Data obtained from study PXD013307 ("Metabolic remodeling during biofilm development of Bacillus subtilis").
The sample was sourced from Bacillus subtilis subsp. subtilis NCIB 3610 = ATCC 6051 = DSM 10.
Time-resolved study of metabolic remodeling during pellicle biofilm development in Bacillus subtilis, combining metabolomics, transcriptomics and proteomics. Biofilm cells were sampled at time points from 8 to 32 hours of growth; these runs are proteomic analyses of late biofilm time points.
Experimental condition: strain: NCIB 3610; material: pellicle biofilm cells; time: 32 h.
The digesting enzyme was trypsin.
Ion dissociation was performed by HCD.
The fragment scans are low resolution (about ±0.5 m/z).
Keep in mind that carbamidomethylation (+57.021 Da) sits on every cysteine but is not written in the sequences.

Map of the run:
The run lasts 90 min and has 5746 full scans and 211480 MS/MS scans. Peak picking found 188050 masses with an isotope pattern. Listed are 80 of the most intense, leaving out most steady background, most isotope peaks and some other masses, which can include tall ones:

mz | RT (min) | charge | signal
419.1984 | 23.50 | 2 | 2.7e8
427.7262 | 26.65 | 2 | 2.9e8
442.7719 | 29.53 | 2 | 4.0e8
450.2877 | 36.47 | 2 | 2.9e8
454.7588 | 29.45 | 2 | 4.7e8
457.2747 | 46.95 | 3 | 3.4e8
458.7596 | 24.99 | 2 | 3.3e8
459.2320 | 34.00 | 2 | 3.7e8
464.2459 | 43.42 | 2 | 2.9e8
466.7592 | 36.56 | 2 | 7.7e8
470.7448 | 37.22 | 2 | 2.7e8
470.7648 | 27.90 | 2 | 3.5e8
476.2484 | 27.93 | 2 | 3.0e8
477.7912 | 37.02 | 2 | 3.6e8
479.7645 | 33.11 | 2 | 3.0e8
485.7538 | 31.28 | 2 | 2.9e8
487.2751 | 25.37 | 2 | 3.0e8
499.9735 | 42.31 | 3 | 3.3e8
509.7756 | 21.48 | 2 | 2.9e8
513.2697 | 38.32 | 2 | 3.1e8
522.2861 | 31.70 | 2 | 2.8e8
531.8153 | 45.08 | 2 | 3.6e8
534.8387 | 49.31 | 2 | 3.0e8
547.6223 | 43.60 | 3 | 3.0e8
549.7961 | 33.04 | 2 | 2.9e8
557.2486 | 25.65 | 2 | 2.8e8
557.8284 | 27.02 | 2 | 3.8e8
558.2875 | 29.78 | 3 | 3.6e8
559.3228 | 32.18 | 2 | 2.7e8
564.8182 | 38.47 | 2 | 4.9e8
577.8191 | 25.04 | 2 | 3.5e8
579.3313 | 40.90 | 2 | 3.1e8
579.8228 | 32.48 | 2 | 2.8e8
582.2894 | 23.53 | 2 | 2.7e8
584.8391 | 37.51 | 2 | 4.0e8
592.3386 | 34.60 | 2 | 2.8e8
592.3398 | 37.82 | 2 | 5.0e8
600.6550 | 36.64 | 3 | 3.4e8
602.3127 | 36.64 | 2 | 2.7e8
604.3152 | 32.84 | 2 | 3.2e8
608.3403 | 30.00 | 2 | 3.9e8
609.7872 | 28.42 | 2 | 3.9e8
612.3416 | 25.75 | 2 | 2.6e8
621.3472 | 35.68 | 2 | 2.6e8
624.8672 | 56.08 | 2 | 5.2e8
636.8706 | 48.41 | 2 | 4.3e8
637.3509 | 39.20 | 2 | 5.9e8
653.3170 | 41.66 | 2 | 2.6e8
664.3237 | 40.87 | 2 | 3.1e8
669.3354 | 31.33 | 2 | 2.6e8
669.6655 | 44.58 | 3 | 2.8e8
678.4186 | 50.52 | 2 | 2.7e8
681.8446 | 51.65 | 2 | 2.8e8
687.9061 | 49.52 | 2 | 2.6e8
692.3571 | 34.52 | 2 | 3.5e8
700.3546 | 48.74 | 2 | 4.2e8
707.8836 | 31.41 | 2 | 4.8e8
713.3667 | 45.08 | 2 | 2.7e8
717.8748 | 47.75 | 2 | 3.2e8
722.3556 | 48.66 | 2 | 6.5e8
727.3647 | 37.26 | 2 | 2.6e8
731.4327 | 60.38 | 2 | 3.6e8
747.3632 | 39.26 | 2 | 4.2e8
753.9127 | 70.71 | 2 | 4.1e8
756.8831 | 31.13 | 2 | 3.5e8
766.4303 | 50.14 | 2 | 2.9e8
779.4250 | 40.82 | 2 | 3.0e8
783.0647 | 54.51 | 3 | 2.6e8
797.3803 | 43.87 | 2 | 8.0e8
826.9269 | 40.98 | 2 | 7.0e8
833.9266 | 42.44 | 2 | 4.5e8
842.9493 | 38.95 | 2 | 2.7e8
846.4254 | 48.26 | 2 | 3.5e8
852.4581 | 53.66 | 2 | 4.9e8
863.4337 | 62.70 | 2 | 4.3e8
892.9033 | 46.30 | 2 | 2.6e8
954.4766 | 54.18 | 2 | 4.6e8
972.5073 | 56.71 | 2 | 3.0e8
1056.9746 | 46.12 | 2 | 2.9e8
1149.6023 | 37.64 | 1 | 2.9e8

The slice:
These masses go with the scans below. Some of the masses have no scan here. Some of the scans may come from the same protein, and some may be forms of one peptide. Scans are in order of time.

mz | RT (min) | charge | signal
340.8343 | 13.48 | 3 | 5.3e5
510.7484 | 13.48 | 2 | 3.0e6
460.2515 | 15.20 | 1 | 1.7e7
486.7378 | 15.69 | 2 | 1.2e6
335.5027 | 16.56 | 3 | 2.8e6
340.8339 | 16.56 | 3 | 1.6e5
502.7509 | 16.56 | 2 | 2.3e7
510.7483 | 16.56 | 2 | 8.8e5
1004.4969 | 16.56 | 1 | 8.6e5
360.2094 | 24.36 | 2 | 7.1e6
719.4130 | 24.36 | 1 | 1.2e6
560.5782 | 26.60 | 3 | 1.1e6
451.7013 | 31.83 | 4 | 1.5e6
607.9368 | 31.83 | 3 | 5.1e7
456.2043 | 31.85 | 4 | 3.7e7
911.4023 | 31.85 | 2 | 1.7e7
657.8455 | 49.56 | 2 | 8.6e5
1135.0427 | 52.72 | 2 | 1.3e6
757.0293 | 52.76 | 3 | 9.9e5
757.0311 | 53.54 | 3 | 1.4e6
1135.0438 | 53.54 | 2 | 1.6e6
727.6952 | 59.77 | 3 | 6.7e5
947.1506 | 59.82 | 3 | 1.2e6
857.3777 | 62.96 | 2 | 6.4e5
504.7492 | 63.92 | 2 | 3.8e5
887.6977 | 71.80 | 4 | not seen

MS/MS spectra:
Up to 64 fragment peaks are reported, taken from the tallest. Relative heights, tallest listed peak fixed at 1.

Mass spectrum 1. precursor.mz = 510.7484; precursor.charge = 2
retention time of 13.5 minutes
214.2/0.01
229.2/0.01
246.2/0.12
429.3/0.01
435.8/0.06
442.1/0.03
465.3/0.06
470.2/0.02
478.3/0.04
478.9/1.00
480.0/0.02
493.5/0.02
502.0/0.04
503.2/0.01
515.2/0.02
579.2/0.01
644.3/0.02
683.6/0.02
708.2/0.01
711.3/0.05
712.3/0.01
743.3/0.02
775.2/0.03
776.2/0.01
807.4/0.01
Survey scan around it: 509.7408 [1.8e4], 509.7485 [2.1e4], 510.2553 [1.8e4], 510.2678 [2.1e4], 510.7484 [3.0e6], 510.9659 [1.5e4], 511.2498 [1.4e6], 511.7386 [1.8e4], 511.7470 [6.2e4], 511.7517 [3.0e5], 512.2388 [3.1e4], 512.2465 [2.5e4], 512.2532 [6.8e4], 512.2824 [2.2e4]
Labelled peaks: 246.2 y2, 442.1 b4, 775.2 b7, 776.2 b7 isotope
Suggested sequence: GRVEGM(ox)EAR, probability 0.90
From: Elongation factor G (fusA, P80868)

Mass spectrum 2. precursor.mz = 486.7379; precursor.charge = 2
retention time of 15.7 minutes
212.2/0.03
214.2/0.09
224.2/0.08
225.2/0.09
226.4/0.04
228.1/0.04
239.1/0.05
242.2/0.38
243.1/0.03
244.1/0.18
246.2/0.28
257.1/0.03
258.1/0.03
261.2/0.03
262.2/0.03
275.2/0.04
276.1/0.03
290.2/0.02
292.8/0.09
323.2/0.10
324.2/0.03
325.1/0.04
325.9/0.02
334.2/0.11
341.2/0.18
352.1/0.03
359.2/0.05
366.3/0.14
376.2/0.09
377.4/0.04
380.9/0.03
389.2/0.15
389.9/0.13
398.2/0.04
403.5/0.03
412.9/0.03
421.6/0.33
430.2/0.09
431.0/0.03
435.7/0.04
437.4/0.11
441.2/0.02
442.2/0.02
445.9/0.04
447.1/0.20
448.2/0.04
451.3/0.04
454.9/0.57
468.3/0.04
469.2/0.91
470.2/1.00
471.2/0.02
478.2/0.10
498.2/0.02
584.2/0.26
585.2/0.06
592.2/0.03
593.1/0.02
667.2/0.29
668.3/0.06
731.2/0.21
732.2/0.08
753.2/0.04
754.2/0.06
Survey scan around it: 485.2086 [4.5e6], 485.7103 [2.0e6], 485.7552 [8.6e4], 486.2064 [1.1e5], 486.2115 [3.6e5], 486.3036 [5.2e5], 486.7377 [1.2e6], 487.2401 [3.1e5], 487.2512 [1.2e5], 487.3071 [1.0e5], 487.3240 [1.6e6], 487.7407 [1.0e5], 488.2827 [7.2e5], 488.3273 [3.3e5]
Labelled peaks: 376.2 y3, 447.1 y4, 584.2 y5, 292.8 y5++, 731.2 y6, 366.3 y6++, 242.2 b2, 389.2 b3, 244.1 y2-H2O, 359.2 y3-NH3, 225.2 b2-NH3, 214.2 a2, 430.2 y7++ or y4-NH3, 448.2 y4 isotope, 585.2 y5 isotope, 732.2 y6 isotope
Suggested sequence: LQM(ox)HANSR, probability 0.99
From: Elongation factor G (fusA, P80868)

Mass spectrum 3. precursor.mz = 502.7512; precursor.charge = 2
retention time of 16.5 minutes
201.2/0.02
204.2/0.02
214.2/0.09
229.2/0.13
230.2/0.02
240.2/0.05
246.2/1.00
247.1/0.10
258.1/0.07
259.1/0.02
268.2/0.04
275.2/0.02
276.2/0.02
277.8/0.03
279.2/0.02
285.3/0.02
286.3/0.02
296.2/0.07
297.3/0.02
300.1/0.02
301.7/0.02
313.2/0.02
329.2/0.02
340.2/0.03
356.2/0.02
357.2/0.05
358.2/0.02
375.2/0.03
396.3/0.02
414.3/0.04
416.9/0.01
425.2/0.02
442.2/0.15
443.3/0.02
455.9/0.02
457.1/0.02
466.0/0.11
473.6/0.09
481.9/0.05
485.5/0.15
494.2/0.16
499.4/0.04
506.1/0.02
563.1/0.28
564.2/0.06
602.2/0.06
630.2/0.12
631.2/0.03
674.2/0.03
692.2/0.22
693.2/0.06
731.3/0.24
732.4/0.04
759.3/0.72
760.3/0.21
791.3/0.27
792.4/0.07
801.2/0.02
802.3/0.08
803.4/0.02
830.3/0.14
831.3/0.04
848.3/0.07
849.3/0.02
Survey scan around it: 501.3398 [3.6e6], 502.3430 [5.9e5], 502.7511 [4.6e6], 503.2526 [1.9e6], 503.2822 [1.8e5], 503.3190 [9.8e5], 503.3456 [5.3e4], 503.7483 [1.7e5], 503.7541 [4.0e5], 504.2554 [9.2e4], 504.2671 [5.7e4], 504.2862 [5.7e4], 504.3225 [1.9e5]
Relative to scan 1, the neutral mass is about 15.99 Da lighter. Recurring here: that scan's b4 and y2. Shifted by that mass: scan 1's b7 to 759.3.
Labelled peaks: 246.2 y2, 375.2 y3, 506.1 y4, 563.1 y5, 692.2 y6, 791.3 y7, 214.2 b2, 313.2 b3, 442.2 b4, 630.2 b6, 759.3 b7, 830.3 b8, 229.2 y2-NH3, 357.2 y3-H2O, 674.2 y6-H2O, 296.2 b3-NH3, 285.3 a3, 731.3 a7, 802.3 a8, 443.3 b4 isotope, 564.2 y5 isotope, 631.2 b6 isotope, 693.2 y6 isotope, 760.3 b7 isotope, 792.4 y7 isotope, 831.3 b8 isotope
Suggested sequence: GRVEGMEAR, probability 0.99
From: Elongation factor G (fusA, P80868)

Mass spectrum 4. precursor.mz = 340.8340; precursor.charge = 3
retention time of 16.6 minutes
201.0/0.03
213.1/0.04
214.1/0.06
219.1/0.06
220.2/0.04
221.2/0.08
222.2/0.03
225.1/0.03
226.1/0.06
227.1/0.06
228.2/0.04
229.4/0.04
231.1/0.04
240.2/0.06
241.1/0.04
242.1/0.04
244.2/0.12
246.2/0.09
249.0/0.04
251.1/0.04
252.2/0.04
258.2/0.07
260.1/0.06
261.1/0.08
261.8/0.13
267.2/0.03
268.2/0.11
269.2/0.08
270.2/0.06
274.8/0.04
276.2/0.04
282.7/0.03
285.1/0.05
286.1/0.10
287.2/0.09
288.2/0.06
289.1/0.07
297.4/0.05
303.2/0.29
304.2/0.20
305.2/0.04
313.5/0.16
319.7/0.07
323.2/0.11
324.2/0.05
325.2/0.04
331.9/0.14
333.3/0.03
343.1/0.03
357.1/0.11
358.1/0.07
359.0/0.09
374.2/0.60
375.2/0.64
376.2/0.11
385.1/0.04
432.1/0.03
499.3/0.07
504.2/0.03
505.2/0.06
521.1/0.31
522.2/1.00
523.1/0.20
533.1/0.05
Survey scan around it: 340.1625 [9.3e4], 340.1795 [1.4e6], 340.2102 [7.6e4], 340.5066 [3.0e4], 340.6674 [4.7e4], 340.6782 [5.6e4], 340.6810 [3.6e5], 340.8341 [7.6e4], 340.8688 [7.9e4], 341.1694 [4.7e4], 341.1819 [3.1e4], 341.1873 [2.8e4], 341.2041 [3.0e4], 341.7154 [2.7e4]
Relative to scan 3, this peptide measures about 15.99 Da heavier. Recurring here: that scan's b2, y2 and y3. Shifted by that mass: that scan's y4 to 522.2.
Labelled peaks: 246.2 y2, 375.2 y3, 522.2 y4, 261.8 y4++, 214.1 b2, 499.3 b5, 376.2 y3 isotope, 523.1 y4 isotope
Suggested sequence: GRVEGM(ox)EAR, probability 0.85
From: Elongation factor G (fusA, P80868)

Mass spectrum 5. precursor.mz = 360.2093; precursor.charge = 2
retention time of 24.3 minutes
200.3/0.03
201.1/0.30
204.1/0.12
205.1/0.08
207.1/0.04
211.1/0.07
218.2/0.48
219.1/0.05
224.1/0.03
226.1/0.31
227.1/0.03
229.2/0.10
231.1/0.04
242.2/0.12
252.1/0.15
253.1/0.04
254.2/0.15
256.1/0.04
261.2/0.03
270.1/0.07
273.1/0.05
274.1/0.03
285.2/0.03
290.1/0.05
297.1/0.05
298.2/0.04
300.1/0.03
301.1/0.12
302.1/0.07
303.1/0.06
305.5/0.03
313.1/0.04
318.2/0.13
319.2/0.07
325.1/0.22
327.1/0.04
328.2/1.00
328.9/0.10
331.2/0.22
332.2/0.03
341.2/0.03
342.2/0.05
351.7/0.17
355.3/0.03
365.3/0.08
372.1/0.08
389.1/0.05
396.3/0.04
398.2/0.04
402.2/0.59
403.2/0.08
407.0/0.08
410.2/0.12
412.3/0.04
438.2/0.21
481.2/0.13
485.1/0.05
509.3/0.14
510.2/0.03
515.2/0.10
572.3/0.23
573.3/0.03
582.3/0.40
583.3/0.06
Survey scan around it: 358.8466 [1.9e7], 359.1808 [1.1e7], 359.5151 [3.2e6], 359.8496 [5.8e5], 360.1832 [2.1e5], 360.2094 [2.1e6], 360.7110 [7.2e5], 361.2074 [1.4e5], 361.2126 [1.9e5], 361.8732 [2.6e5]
Labelled peaks: 218.2 y2, 331.2 y3, 402.2 y4, 515.2 y5, 572.3 y6, 318.2 b3, 389.1 b4, 300.1 b3-H2O, 290.1 a3, 403.2 y4 isotope
Suggested sequence: M(ox)GIALAK, probability 0.99
From: Elongation factor G (fusA, P80868)

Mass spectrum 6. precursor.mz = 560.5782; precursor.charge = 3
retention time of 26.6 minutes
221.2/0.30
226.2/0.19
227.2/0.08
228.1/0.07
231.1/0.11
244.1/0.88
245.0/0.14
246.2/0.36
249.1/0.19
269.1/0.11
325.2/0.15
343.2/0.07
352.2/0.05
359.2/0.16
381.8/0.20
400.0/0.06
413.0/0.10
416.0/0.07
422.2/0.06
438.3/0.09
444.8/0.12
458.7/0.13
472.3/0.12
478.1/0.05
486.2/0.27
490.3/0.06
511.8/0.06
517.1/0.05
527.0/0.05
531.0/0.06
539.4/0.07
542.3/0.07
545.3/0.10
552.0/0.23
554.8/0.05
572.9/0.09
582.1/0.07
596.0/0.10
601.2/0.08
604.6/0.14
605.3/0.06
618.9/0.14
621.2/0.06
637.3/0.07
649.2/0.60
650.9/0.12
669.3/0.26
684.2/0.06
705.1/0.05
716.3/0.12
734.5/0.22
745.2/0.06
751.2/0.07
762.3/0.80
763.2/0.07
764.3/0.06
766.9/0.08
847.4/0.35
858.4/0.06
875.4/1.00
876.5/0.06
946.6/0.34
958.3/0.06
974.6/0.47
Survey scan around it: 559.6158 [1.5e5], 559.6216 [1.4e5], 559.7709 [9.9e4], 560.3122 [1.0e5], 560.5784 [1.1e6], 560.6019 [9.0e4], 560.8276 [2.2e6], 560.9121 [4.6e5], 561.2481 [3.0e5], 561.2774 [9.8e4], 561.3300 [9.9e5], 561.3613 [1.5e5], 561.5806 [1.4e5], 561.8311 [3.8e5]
Labelled peaks: 244.1 y2, 343.2 y3, 472.3 y4, 601.2 y5, 650.9 y10++, 716.3 y11++, 766.9 y12++, 249.1 b2, 458.7 b7++, 604.6 b9++, 669.3 b10++, 226.2 y2-H2O, 325.2 y3-H2O, 231.1 b2-H2O, 596.0 b9-H2O++, 221.2 a2, 352.2 a3, 554.8 precursor-H2O+++
Suggested sequence: FTMHM(ox)DHYEEVPK, probability 0.98
From: Elongation factor G (fusA, P80868)

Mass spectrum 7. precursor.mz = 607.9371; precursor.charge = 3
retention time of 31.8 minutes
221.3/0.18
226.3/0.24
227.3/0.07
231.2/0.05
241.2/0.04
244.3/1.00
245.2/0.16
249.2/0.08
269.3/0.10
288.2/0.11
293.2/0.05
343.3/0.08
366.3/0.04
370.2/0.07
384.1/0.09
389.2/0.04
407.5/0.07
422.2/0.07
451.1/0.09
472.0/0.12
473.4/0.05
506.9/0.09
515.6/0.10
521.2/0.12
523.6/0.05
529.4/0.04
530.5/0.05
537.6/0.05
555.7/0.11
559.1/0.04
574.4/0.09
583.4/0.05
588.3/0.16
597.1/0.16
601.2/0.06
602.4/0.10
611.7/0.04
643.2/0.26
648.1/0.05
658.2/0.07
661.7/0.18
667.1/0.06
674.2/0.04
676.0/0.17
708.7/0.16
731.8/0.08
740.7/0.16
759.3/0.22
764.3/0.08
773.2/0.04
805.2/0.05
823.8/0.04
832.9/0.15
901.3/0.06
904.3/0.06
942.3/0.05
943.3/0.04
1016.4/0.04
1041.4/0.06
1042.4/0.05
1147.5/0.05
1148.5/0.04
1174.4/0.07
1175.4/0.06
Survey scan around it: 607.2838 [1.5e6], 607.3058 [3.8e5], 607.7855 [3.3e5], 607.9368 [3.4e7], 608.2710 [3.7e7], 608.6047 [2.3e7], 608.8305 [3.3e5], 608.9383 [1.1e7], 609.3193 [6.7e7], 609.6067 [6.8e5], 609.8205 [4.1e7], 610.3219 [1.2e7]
Against scan 6, the neutral mass is about 142.08 Da heavier. Shared peaks include that scan's y2, y3, y4 and y5. Shifted by that mass, divided by the ion's charge: that scan's b9++ to 676.0 (b11++ here), b10++ to 740.7 (b12++ here).
Labelled peaks: 244.3 y2, 343.3 y3, 472.0 y4, 601.2 y5, 764.3 y6, 901.3 y7, 1016.4 y8, 1147.5 y9, 574.4 y9++, 643.2 y10++, 708.7 y11++, 759.3 y12++, 676.0 b11++, 740.7 b12++, 226.3 y2-H2O, 288.2 b3-H2O, 389.2 b4-H2O, 451.1 b11+++ or y7++, 1148.5 y9 isotope
Suggested sequence: GTFTMHMDHYEEVPK, probability 0.99
From: Elongation factor G (fusA, P80868)

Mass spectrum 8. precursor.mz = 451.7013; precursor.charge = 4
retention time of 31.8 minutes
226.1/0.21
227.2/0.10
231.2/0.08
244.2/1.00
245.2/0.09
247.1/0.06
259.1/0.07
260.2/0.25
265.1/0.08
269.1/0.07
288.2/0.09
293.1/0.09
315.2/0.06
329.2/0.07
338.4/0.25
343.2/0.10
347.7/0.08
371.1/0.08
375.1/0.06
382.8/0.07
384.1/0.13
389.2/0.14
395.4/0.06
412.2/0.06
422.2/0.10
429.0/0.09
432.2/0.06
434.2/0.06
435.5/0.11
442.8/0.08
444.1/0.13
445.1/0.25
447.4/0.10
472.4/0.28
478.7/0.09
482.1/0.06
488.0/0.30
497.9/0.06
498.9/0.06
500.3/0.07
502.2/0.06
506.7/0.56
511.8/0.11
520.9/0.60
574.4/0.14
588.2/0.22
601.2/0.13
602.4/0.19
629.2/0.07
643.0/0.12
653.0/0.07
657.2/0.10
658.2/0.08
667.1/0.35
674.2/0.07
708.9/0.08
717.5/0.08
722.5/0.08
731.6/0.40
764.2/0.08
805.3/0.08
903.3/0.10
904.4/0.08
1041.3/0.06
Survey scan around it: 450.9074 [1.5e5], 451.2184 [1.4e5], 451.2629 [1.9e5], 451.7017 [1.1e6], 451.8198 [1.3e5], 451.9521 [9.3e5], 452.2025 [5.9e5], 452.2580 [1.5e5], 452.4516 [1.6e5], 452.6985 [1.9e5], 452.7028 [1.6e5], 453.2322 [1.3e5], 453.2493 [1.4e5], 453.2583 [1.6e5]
Labelled peaks: 244.2 y2, 343.2 y3, 472.4 y4, 601.2 y5, 382.8 y6++, 574.4 y9++, 643.0 y10++, 429.0 y10+++, 288.2 b3, 389.2 b4, 657.2 b6, 329.2 b6++, 903.3 b8, 520.9 b9++, 602.4 b10++, 667.1 b11++, 445.1 b11+++, 731.6 b12++, 488.0 b12+++, 226.1 y2-H2O, 371.1 b4-H2O, 502.2 b5-H2O, 511.8 b9-H2O++, 722.5 b12-H2O++, 260.2 a3, 447.4 precursor-H2O++++
Suggested sequence: GT(-h2o)FTMHMDHYEEVPK, probability 0.45; GTFT(-h2o)MHMDHYEEVPK, probability 0.40
Localization is not certain.
From: Elongation factor G (fusA, P80868)

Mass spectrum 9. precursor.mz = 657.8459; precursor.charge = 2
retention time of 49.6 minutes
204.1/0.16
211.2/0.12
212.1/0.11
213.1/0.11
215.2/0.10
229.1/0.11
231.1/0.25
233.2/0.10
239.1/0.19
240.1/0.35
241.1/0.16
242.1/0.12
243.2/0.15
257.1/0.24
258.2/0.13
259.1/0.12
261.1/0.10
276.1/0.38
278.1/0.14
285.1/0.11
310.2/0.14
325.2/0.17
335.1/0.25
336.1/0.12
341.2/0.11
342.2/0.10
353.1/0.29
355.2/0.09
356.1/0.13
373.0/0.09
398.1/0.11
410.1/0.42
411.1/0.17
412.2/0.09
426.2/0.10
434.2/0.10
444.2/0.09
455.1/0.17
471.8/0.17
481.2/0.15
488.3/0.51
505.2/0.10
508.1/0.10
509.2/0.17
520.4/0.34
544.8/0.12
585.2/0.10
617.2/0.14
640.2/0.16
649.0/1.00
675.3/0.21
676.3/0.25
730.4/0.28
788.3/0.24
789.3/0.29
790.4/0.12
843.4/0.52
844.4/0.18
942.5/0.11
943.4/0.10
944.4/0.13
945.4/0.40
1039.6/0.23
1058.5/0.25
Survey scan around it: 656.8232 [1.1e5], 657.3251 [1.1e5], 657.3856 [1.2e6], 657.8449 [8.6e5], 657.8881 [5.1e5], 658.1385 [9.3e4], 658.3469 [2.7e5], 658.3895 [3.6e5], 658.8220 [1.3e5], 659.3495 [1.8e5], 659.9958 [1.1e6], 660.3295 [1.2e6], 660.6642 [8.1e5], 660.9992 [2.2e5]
Labelled peaks: 278.1 y2, 488.3 y4, 617.2 y5, 730.4 y6, 843.4 y7, 942.5 y8, 471.8 y8++, 1039.6 y9, 520.4 y9++, 276.1 b2, 373.0 b3, 585.2 b5, 261.1 y2-NH3, 355.2 b3-H2O, 356.1 b3-NH3, 455.1 b4-NH3, 444.2 a4, 649.0 precursor-H2O++, 844.4 y7 isotope
Suggested sequence: CN(deam)PVLLEPIMK, probability 0.99
From: Elongation factor G (fusA, P80868)

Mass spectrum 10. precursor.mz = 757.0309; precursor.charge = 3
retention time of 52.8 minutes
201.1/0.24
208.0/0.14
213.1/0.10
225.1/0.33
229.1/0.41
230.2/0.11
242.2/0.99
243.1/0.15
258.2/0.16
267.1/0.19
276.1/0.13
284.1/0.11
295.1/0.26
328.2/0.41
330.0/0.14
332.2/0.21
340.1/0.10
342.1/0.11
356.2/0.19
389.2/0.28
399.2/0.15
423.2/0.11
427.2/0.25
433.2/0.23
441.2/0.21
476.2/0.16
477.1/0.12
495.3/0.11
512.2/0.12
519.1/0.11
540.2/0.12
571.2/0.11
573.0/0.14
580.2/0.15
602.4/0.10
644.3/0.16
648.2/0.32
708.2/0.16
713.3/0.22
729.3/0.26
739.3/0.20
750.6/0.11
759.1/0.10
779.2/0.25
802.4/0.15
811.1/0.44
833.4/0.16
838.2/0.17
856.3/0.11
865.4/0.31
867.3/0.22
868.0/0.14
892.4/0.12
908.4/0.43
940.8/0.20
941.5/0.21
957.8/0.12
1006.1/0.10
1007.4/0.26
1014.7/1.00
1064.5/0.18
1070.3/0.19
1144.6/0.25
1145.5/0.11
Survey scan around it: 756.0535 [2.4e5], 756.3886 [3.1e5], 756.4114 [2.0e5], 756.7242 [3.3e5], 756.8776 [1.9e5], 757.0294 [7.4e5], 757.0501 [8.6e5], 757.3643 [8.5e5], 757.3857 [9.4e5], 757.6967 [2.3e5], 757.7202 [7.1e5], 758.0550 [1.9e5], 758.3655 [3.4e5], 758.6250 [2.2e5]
Labelled peaks: 476.2 y4, 648.2 y6, 779.2 y7, 892.4 y8, 1007.4 y9, 1064.5 y10, 865.4 y15++, 229.1 b2, 328.2 b3, 427.2 b4, 540.2 b5, 811.1 b14++, 802.4 b14-H2O++, 201.1 a2, 399.2 a4
Suggested sequence: VEVVIPEEYM(ox)GDIMGDITSR, probability 0.98
From: Elongation factor G (fusA, P80868)

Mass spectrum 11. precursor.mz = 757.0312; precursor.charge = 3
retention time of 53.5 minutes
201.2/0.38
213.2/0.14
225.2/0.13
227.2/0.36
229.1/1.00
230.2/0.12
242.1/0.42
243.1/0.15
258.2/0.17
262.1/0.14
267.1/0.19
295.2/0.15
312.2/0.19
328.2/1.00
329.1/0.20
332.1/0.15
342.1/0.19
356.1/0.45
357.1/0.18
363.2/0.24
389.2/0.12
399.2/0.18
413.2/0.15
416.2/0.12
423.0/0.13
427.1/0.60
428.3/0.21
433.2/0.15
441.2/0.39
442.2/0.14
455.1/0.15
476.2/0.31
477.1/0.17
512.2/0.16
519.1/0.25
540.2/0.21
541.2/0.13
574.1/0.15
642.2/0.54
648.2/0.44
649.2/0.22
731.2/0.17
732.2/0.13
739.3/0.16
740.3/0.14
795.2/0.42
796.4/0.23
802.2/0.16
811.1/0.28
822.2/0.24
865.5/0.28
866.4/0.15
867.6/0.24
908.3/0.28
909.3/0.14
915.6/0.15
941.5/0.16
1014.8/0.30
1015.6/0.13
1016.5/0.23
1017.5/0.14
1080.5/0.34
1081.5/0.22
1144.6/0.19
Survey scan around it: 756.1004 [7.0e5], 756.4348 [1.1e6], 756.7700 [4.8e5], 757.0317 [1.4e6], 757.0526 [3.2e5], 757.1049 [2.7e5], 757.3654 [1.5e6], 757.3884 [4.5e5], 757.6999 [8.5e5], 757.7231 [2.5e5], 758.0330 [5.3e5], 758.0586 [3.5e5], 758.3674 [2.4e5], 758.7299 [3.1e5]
The same precursor as scan 10. A modification may sit on another residue here, which would move the fragments between the two sites. The peaks in common include that scan's b2, b3, b4, b5, y4, y6 and y15++.
Labelled peaks: 262.1 y2, 363.2 y3, 476.2 y4, 648.2 y6, 795.2 y7, 908.3 y8, 1080.5 y10, 865.5 y15++, 229.1 b2, 328.2 b3, 427.1 b4, 540.2 b5, 201.2 a2, 512.2 y9++ or a5, 428.3 b4 isotope, 649.2 y6 isotope, 796.4 y7 isotope, 909.3 y8 isotope, 1081.5 y10 isotope
Suggested sequence: VEVVIPEEYMGDIM(ox)GDITSR, probability 0.99
From: Elongation factor G (fusA, P80868)

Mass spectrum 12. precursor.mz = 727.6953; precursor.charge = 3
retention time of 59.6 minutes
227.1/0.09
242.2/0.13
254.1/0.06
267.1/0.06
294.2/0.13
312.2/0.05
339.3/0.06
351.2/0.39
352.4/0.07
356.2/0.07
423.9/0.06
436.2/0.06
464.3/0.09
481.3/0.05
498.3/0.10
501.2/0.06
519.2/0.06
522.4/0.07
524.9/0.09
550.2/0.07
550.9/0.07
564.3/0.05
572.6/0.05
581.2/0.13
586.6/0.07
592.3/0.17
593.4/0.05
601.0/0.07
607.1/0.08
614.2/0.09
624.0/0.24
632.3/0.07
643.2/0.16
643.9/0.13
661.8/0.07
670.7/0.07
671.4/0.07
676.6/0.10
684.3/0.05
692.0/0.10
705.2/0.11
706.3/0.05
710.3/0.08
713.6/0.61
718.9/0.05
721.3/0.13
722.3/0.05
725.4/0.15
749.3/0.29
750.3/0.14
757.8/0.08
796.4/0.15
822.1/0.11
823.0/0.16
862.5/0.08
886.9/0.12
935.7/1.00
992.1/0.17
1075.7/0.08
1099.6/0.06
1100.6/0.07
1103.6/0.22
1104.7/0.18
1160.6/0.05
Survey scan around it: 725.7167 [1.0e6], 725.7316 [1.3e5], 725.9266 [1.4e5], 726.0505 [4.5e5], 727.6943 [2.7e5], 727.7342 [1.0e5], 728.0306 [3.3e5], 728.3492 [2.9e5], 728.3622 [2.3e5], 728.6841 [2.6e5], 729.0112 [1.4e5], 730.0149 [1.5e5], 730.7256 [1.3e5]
Labelled peaks: 519.2 y4, 632.3 y5, 524.9 y9++, 676.6 y12++, 757.8 y13++, 886.9 y15++, 992.1 y17++, 312.2 b3, 294.2 b3-H2O, 624.0 b11++ or y16+++, 935.7 y16++ or y8
Suggested sequence: VVIPEEYMGDIMGDITSRR, probability 0.99
From: Elongation factor G (fusA, P80868)

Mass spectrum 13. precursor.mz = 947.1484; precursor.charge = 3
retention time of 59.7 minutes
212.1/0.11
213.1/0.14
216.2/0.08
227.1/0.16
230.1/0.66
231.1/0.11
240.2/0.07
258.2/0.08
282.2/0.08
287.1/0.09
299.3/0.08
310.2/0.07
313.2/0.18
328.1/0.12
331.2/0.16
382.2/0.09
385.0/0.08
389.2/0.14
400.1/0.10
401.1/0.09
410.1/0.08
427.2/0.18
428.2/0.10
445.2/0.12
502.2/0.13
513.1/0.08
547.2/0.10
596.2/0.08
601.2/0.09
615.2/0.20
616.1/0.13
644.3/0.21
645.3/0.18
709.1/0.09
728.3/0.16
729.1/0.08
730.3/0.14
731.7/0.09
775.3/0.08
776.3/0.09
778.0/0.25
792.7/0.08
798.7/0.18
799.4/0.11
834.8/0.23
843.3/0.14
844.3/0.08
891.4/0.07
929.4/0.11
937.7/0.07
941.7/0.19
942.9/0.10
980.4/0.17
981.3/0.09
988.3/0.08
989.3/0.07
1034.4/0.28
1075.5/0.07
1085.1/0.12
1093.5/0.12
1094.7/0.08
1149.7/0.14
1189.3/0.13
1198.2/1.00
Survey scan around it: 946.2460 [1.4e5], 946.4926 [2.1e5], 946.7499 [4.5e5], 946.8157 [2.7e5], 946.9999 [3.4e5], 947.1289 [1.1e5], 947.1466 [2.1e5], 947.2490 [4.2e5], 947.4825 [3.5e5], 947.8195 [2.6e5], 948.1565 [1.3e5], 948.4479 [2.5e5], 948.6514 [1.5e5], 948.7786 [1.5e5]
Labelled peaks: 389.2 y3, 502.2 y4, 615.2 y5, 730.3 y6, 843.3 y7, 980.4 y8, 1093.5 y9, 547.2 y9++, 778.0 y14++, 834.8 y15++, 891.4 y16++, 941.7 y17++, 1034.4 y19++, 1085.1 y20++, 1149.7 y21++, 1198.2 y22++, 230.1 b2, 331.2 b3, 445.2 b4, 1075.5 y9-H2O, 212.1 b2-H2O, 213.1 b2-NH3, 427.2 b4-H2O, 844.3 y7 isotope, 981.3 y8 isotope, 1094.7 y9 isotope
Suggested sequence: TQTNPETGQ(deam)TIISGMGELHLDIIVDR, probability 0.80
From: Elongation factor G (fusA, P80868), if the peptide is right

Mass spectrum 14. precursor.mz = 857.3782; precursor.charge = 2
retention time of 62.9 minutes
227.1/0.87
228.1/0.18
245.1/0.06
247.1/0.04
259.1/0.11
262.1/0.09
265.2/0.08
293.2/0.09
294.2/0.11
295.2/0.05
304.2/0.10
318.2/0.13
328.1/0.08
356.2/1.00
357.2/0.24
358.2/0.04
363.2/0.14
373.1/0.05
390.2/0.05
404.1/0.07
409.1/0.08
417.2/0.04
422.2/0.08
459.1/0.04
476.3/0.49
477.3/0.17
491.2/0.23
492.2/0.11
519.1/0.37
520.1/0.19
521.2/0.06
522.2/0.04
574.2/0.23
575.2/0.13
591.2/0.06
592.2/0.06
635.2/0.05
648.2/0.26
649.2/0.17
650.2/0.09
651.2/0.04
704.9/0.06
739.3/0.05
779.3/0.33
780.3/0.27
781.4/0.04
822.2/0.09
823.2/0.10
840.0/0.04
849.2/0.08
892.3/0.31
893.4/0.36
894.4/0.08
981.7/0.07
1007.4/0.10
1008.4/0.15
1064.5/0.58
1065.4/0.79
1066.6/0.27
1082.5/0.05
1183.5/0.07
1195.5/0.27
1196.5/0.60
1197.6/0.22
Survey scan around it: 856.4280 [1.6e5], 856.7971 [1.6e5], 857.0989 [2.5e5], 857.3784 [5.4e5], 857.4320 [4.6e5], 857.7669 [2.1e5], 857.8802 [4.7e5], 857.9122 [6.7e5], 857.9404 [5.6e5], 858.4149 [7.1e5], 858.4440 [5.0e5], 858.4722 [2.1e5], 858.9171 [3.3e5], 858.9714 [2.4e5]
Against scan 10, the neutral mass is about 555.33 Da lighter. The peaks in common include that scan's y4, y6, y7, y8, y9 and y10.
Labelled peaks: 262.1 y2, 363.2 y3, 476.3 y4, 591.2 y5, 648.2 y6, 779.3 y7, 390.2 y7++, 892.3 y8, 1007.4 y9, 1064.5 y10, 1195.5 y11, 227.1 b2, 356.2 b3, 519.1 b4, 650.2 b5, 822.2 b7, 245.1 y2-NH3, 459.1 y4-NH3, 574.2 y5-NH3, 328.1 a3, 491.2 a4, 357.2 b3 isotope, 477.3 y4 isotope, 651.2 b5 isotope
Suggested sequence: PEEYMGDIMGDITSR, probability 0.99
From: Elongation factor G (fusA, P80868)

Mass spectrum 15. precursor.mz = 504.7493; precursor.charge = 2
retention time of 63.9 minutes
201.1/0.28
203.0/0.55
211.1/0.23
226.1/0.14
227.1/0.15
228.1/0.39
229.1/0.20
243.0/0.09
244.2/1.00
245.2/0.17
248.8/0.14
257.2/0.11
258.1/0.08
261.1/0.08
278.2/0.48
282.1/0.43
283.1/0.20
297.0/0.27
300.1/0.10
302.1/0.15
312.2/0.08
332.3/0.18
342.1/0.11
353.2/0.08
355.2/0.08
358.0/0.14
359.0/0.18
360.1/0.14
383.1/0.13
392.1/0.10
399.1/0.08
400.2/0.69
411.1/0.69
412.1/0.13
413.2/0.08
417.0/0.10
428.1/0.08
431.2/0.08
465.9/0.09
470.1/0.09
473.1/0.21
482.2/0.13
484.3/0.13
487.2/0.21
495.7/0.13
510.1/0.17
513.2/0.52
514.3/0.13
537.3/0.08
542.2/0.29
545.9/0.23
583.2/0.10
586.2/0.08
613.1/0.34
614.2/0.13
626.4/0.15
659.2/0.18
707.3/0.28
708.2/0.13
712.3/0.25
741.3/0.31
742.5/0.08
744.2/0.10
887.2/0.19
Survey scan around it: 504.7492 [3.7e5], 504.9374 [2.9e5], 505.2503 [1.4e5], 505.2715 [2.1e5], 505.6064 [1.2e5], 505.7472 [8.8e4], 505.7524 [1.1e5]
Labelled peaks: 297.0 y2, 707.3 y6, 203.0 b2, 302.1 b3, 399.1 b4, 583.2 b6, 712.3 b7, 495.7 precursor-H2O++, 708.2 y6 isotope
Suggested sequence: AMVPLAEMF, probability 0.35
From: Elongation factor G (fusA, P80868), if the peptide is right

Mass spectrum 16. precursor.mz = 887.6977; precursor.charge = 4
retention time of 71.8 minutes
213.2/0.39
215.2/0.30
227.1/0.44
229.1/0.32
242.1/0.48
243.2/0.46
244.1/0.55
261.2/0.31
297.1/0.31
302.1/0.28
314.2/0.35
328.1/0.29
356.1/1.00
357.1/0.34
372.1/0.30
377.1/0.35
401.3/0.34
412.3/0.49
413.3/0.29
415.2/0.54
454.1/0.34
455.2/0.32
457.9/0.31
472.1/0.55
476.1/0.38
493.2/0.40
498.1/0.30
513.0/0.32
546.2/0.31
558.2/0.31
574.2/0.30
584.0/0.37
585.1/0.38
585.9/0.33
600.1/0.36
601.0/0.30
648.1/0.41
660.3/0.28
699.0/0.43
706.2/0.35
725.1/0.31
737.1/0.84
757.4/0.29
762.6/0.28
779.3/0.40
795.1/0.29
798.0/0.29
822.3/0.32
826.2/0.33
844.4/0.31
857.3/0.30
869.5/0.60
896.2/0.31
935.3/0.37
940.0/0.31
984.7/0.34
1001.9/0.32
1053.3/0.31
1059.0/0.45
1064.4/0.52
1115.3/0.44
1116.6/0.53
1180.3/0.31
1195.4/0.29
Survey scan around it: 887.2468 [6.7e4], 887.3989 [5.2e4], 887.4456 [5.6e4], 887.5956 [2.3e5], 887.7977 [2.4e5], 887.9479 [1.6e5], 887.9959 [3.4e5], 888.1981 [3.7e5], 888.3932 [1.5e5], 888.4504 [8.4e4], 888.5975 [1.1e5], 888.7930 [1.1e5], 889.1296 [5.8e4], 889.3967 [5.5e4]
Against scan 14, the neutral mass is about 1834.02 Da heavier. Shared peaks include scan 14's y4, y6, y7, y10 and y11.
Labelled peaks: 476.1 y4, 648.1 y6, 779.3 y7, 1064.4 y10, 1195.4 y11, 857.3 y15++, 372.1 b3, 584.0 b5, 826.2 b7, 762.6 b13++
Suggested sequence: CNPVLLEPIMKVEVVIPEEYMGDIMGDITSR, probability 0.90
From: Elongation factor G (fusA, P80868)

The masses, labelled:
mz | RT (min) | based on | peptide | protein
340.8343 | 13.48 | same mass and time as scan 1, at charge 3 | GRVEGM(ox)EAR | fusA
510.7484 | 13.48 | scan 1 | GRVEGM(ox)EAR | fusA
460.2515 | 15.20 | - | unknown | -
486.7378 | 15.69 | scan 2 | LQM(ox)HANSR | fusA
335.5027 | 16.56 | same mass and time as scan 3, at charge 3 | GRVEGMEAR | fusA
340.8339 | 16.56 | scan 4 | GRVEGM(ox)EAR | fusA
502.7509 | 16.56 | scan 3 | GRVEGMEAR | fusA
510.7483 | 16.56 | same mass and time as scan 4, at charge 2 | GRVEGM(ox)EAR | fusA
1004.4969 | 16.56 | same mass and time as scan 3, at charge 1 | GRVEGMEAR | fusA
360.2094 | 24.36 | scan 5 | M(ox)GIALAK | fusA
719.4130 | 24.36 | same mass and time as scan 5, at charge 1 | M(ox)GIALAK | fusA
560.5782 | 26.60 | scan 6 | FTMHM(ox)DHYEEVPK | fusA
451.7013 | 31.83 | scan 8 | GT(-h2o)FTMHMDHYEEVPK (site uncertain) | fusA
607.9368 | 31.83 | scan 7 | GTFTMHMDHYEEVPK | fusA
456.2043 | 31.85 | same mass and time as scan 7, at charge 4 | GTFTMHMDHYEEVPK | fusA
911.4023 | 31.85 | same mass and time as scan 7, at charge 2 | GTFTMHMDHYEEVPK | fusA
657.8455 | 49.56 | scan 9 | CN(deam)PVLLEPIMK | fusA
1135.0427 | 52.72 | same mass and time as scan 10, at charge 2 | VEVVIPEEYM(ox)GDIMGDITSR | fusA
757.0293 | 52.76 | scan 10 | VEVVIPEEYM(ox)GDIMGDITSR | fusA
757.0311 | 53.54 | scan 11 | VEVVIPEEYMGDIM(ox)GDITSR | fusA
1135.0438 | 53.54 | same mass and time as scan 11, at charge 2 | VEVVIPEEYMGDIM(ox)GDITSR | fusA
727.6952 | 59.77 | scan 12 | VVIPEEYMGDIMGDITSRR | fusA
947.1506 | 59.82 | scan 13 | TQTNPETGQ(deam)TIISGMGELHLDIIVDR (uncertain) | fusA, if the peptide is right
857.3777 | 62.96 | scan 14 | PEEYMGDIMGDITSR | fusA
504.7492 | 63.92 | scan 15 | AMVPLAEMF (only a guess) | fusA, if the peptide is right
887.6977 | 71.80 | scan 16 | CNPVLLEPIMKVEVVIPEEYMGDIMGDITSR | fusA

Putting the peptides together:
- Scans 1, 2, 3, 4, 5, 6, 7, 8, 9, 10, 11, 12, 14 and 16: 10 peptides of Elongation factor G (fusA, P80868). These scans cover residues 355-362, 422-428, 595-635 and 665-679 of its 692 residues. Scans 13 and 15 may belong here too.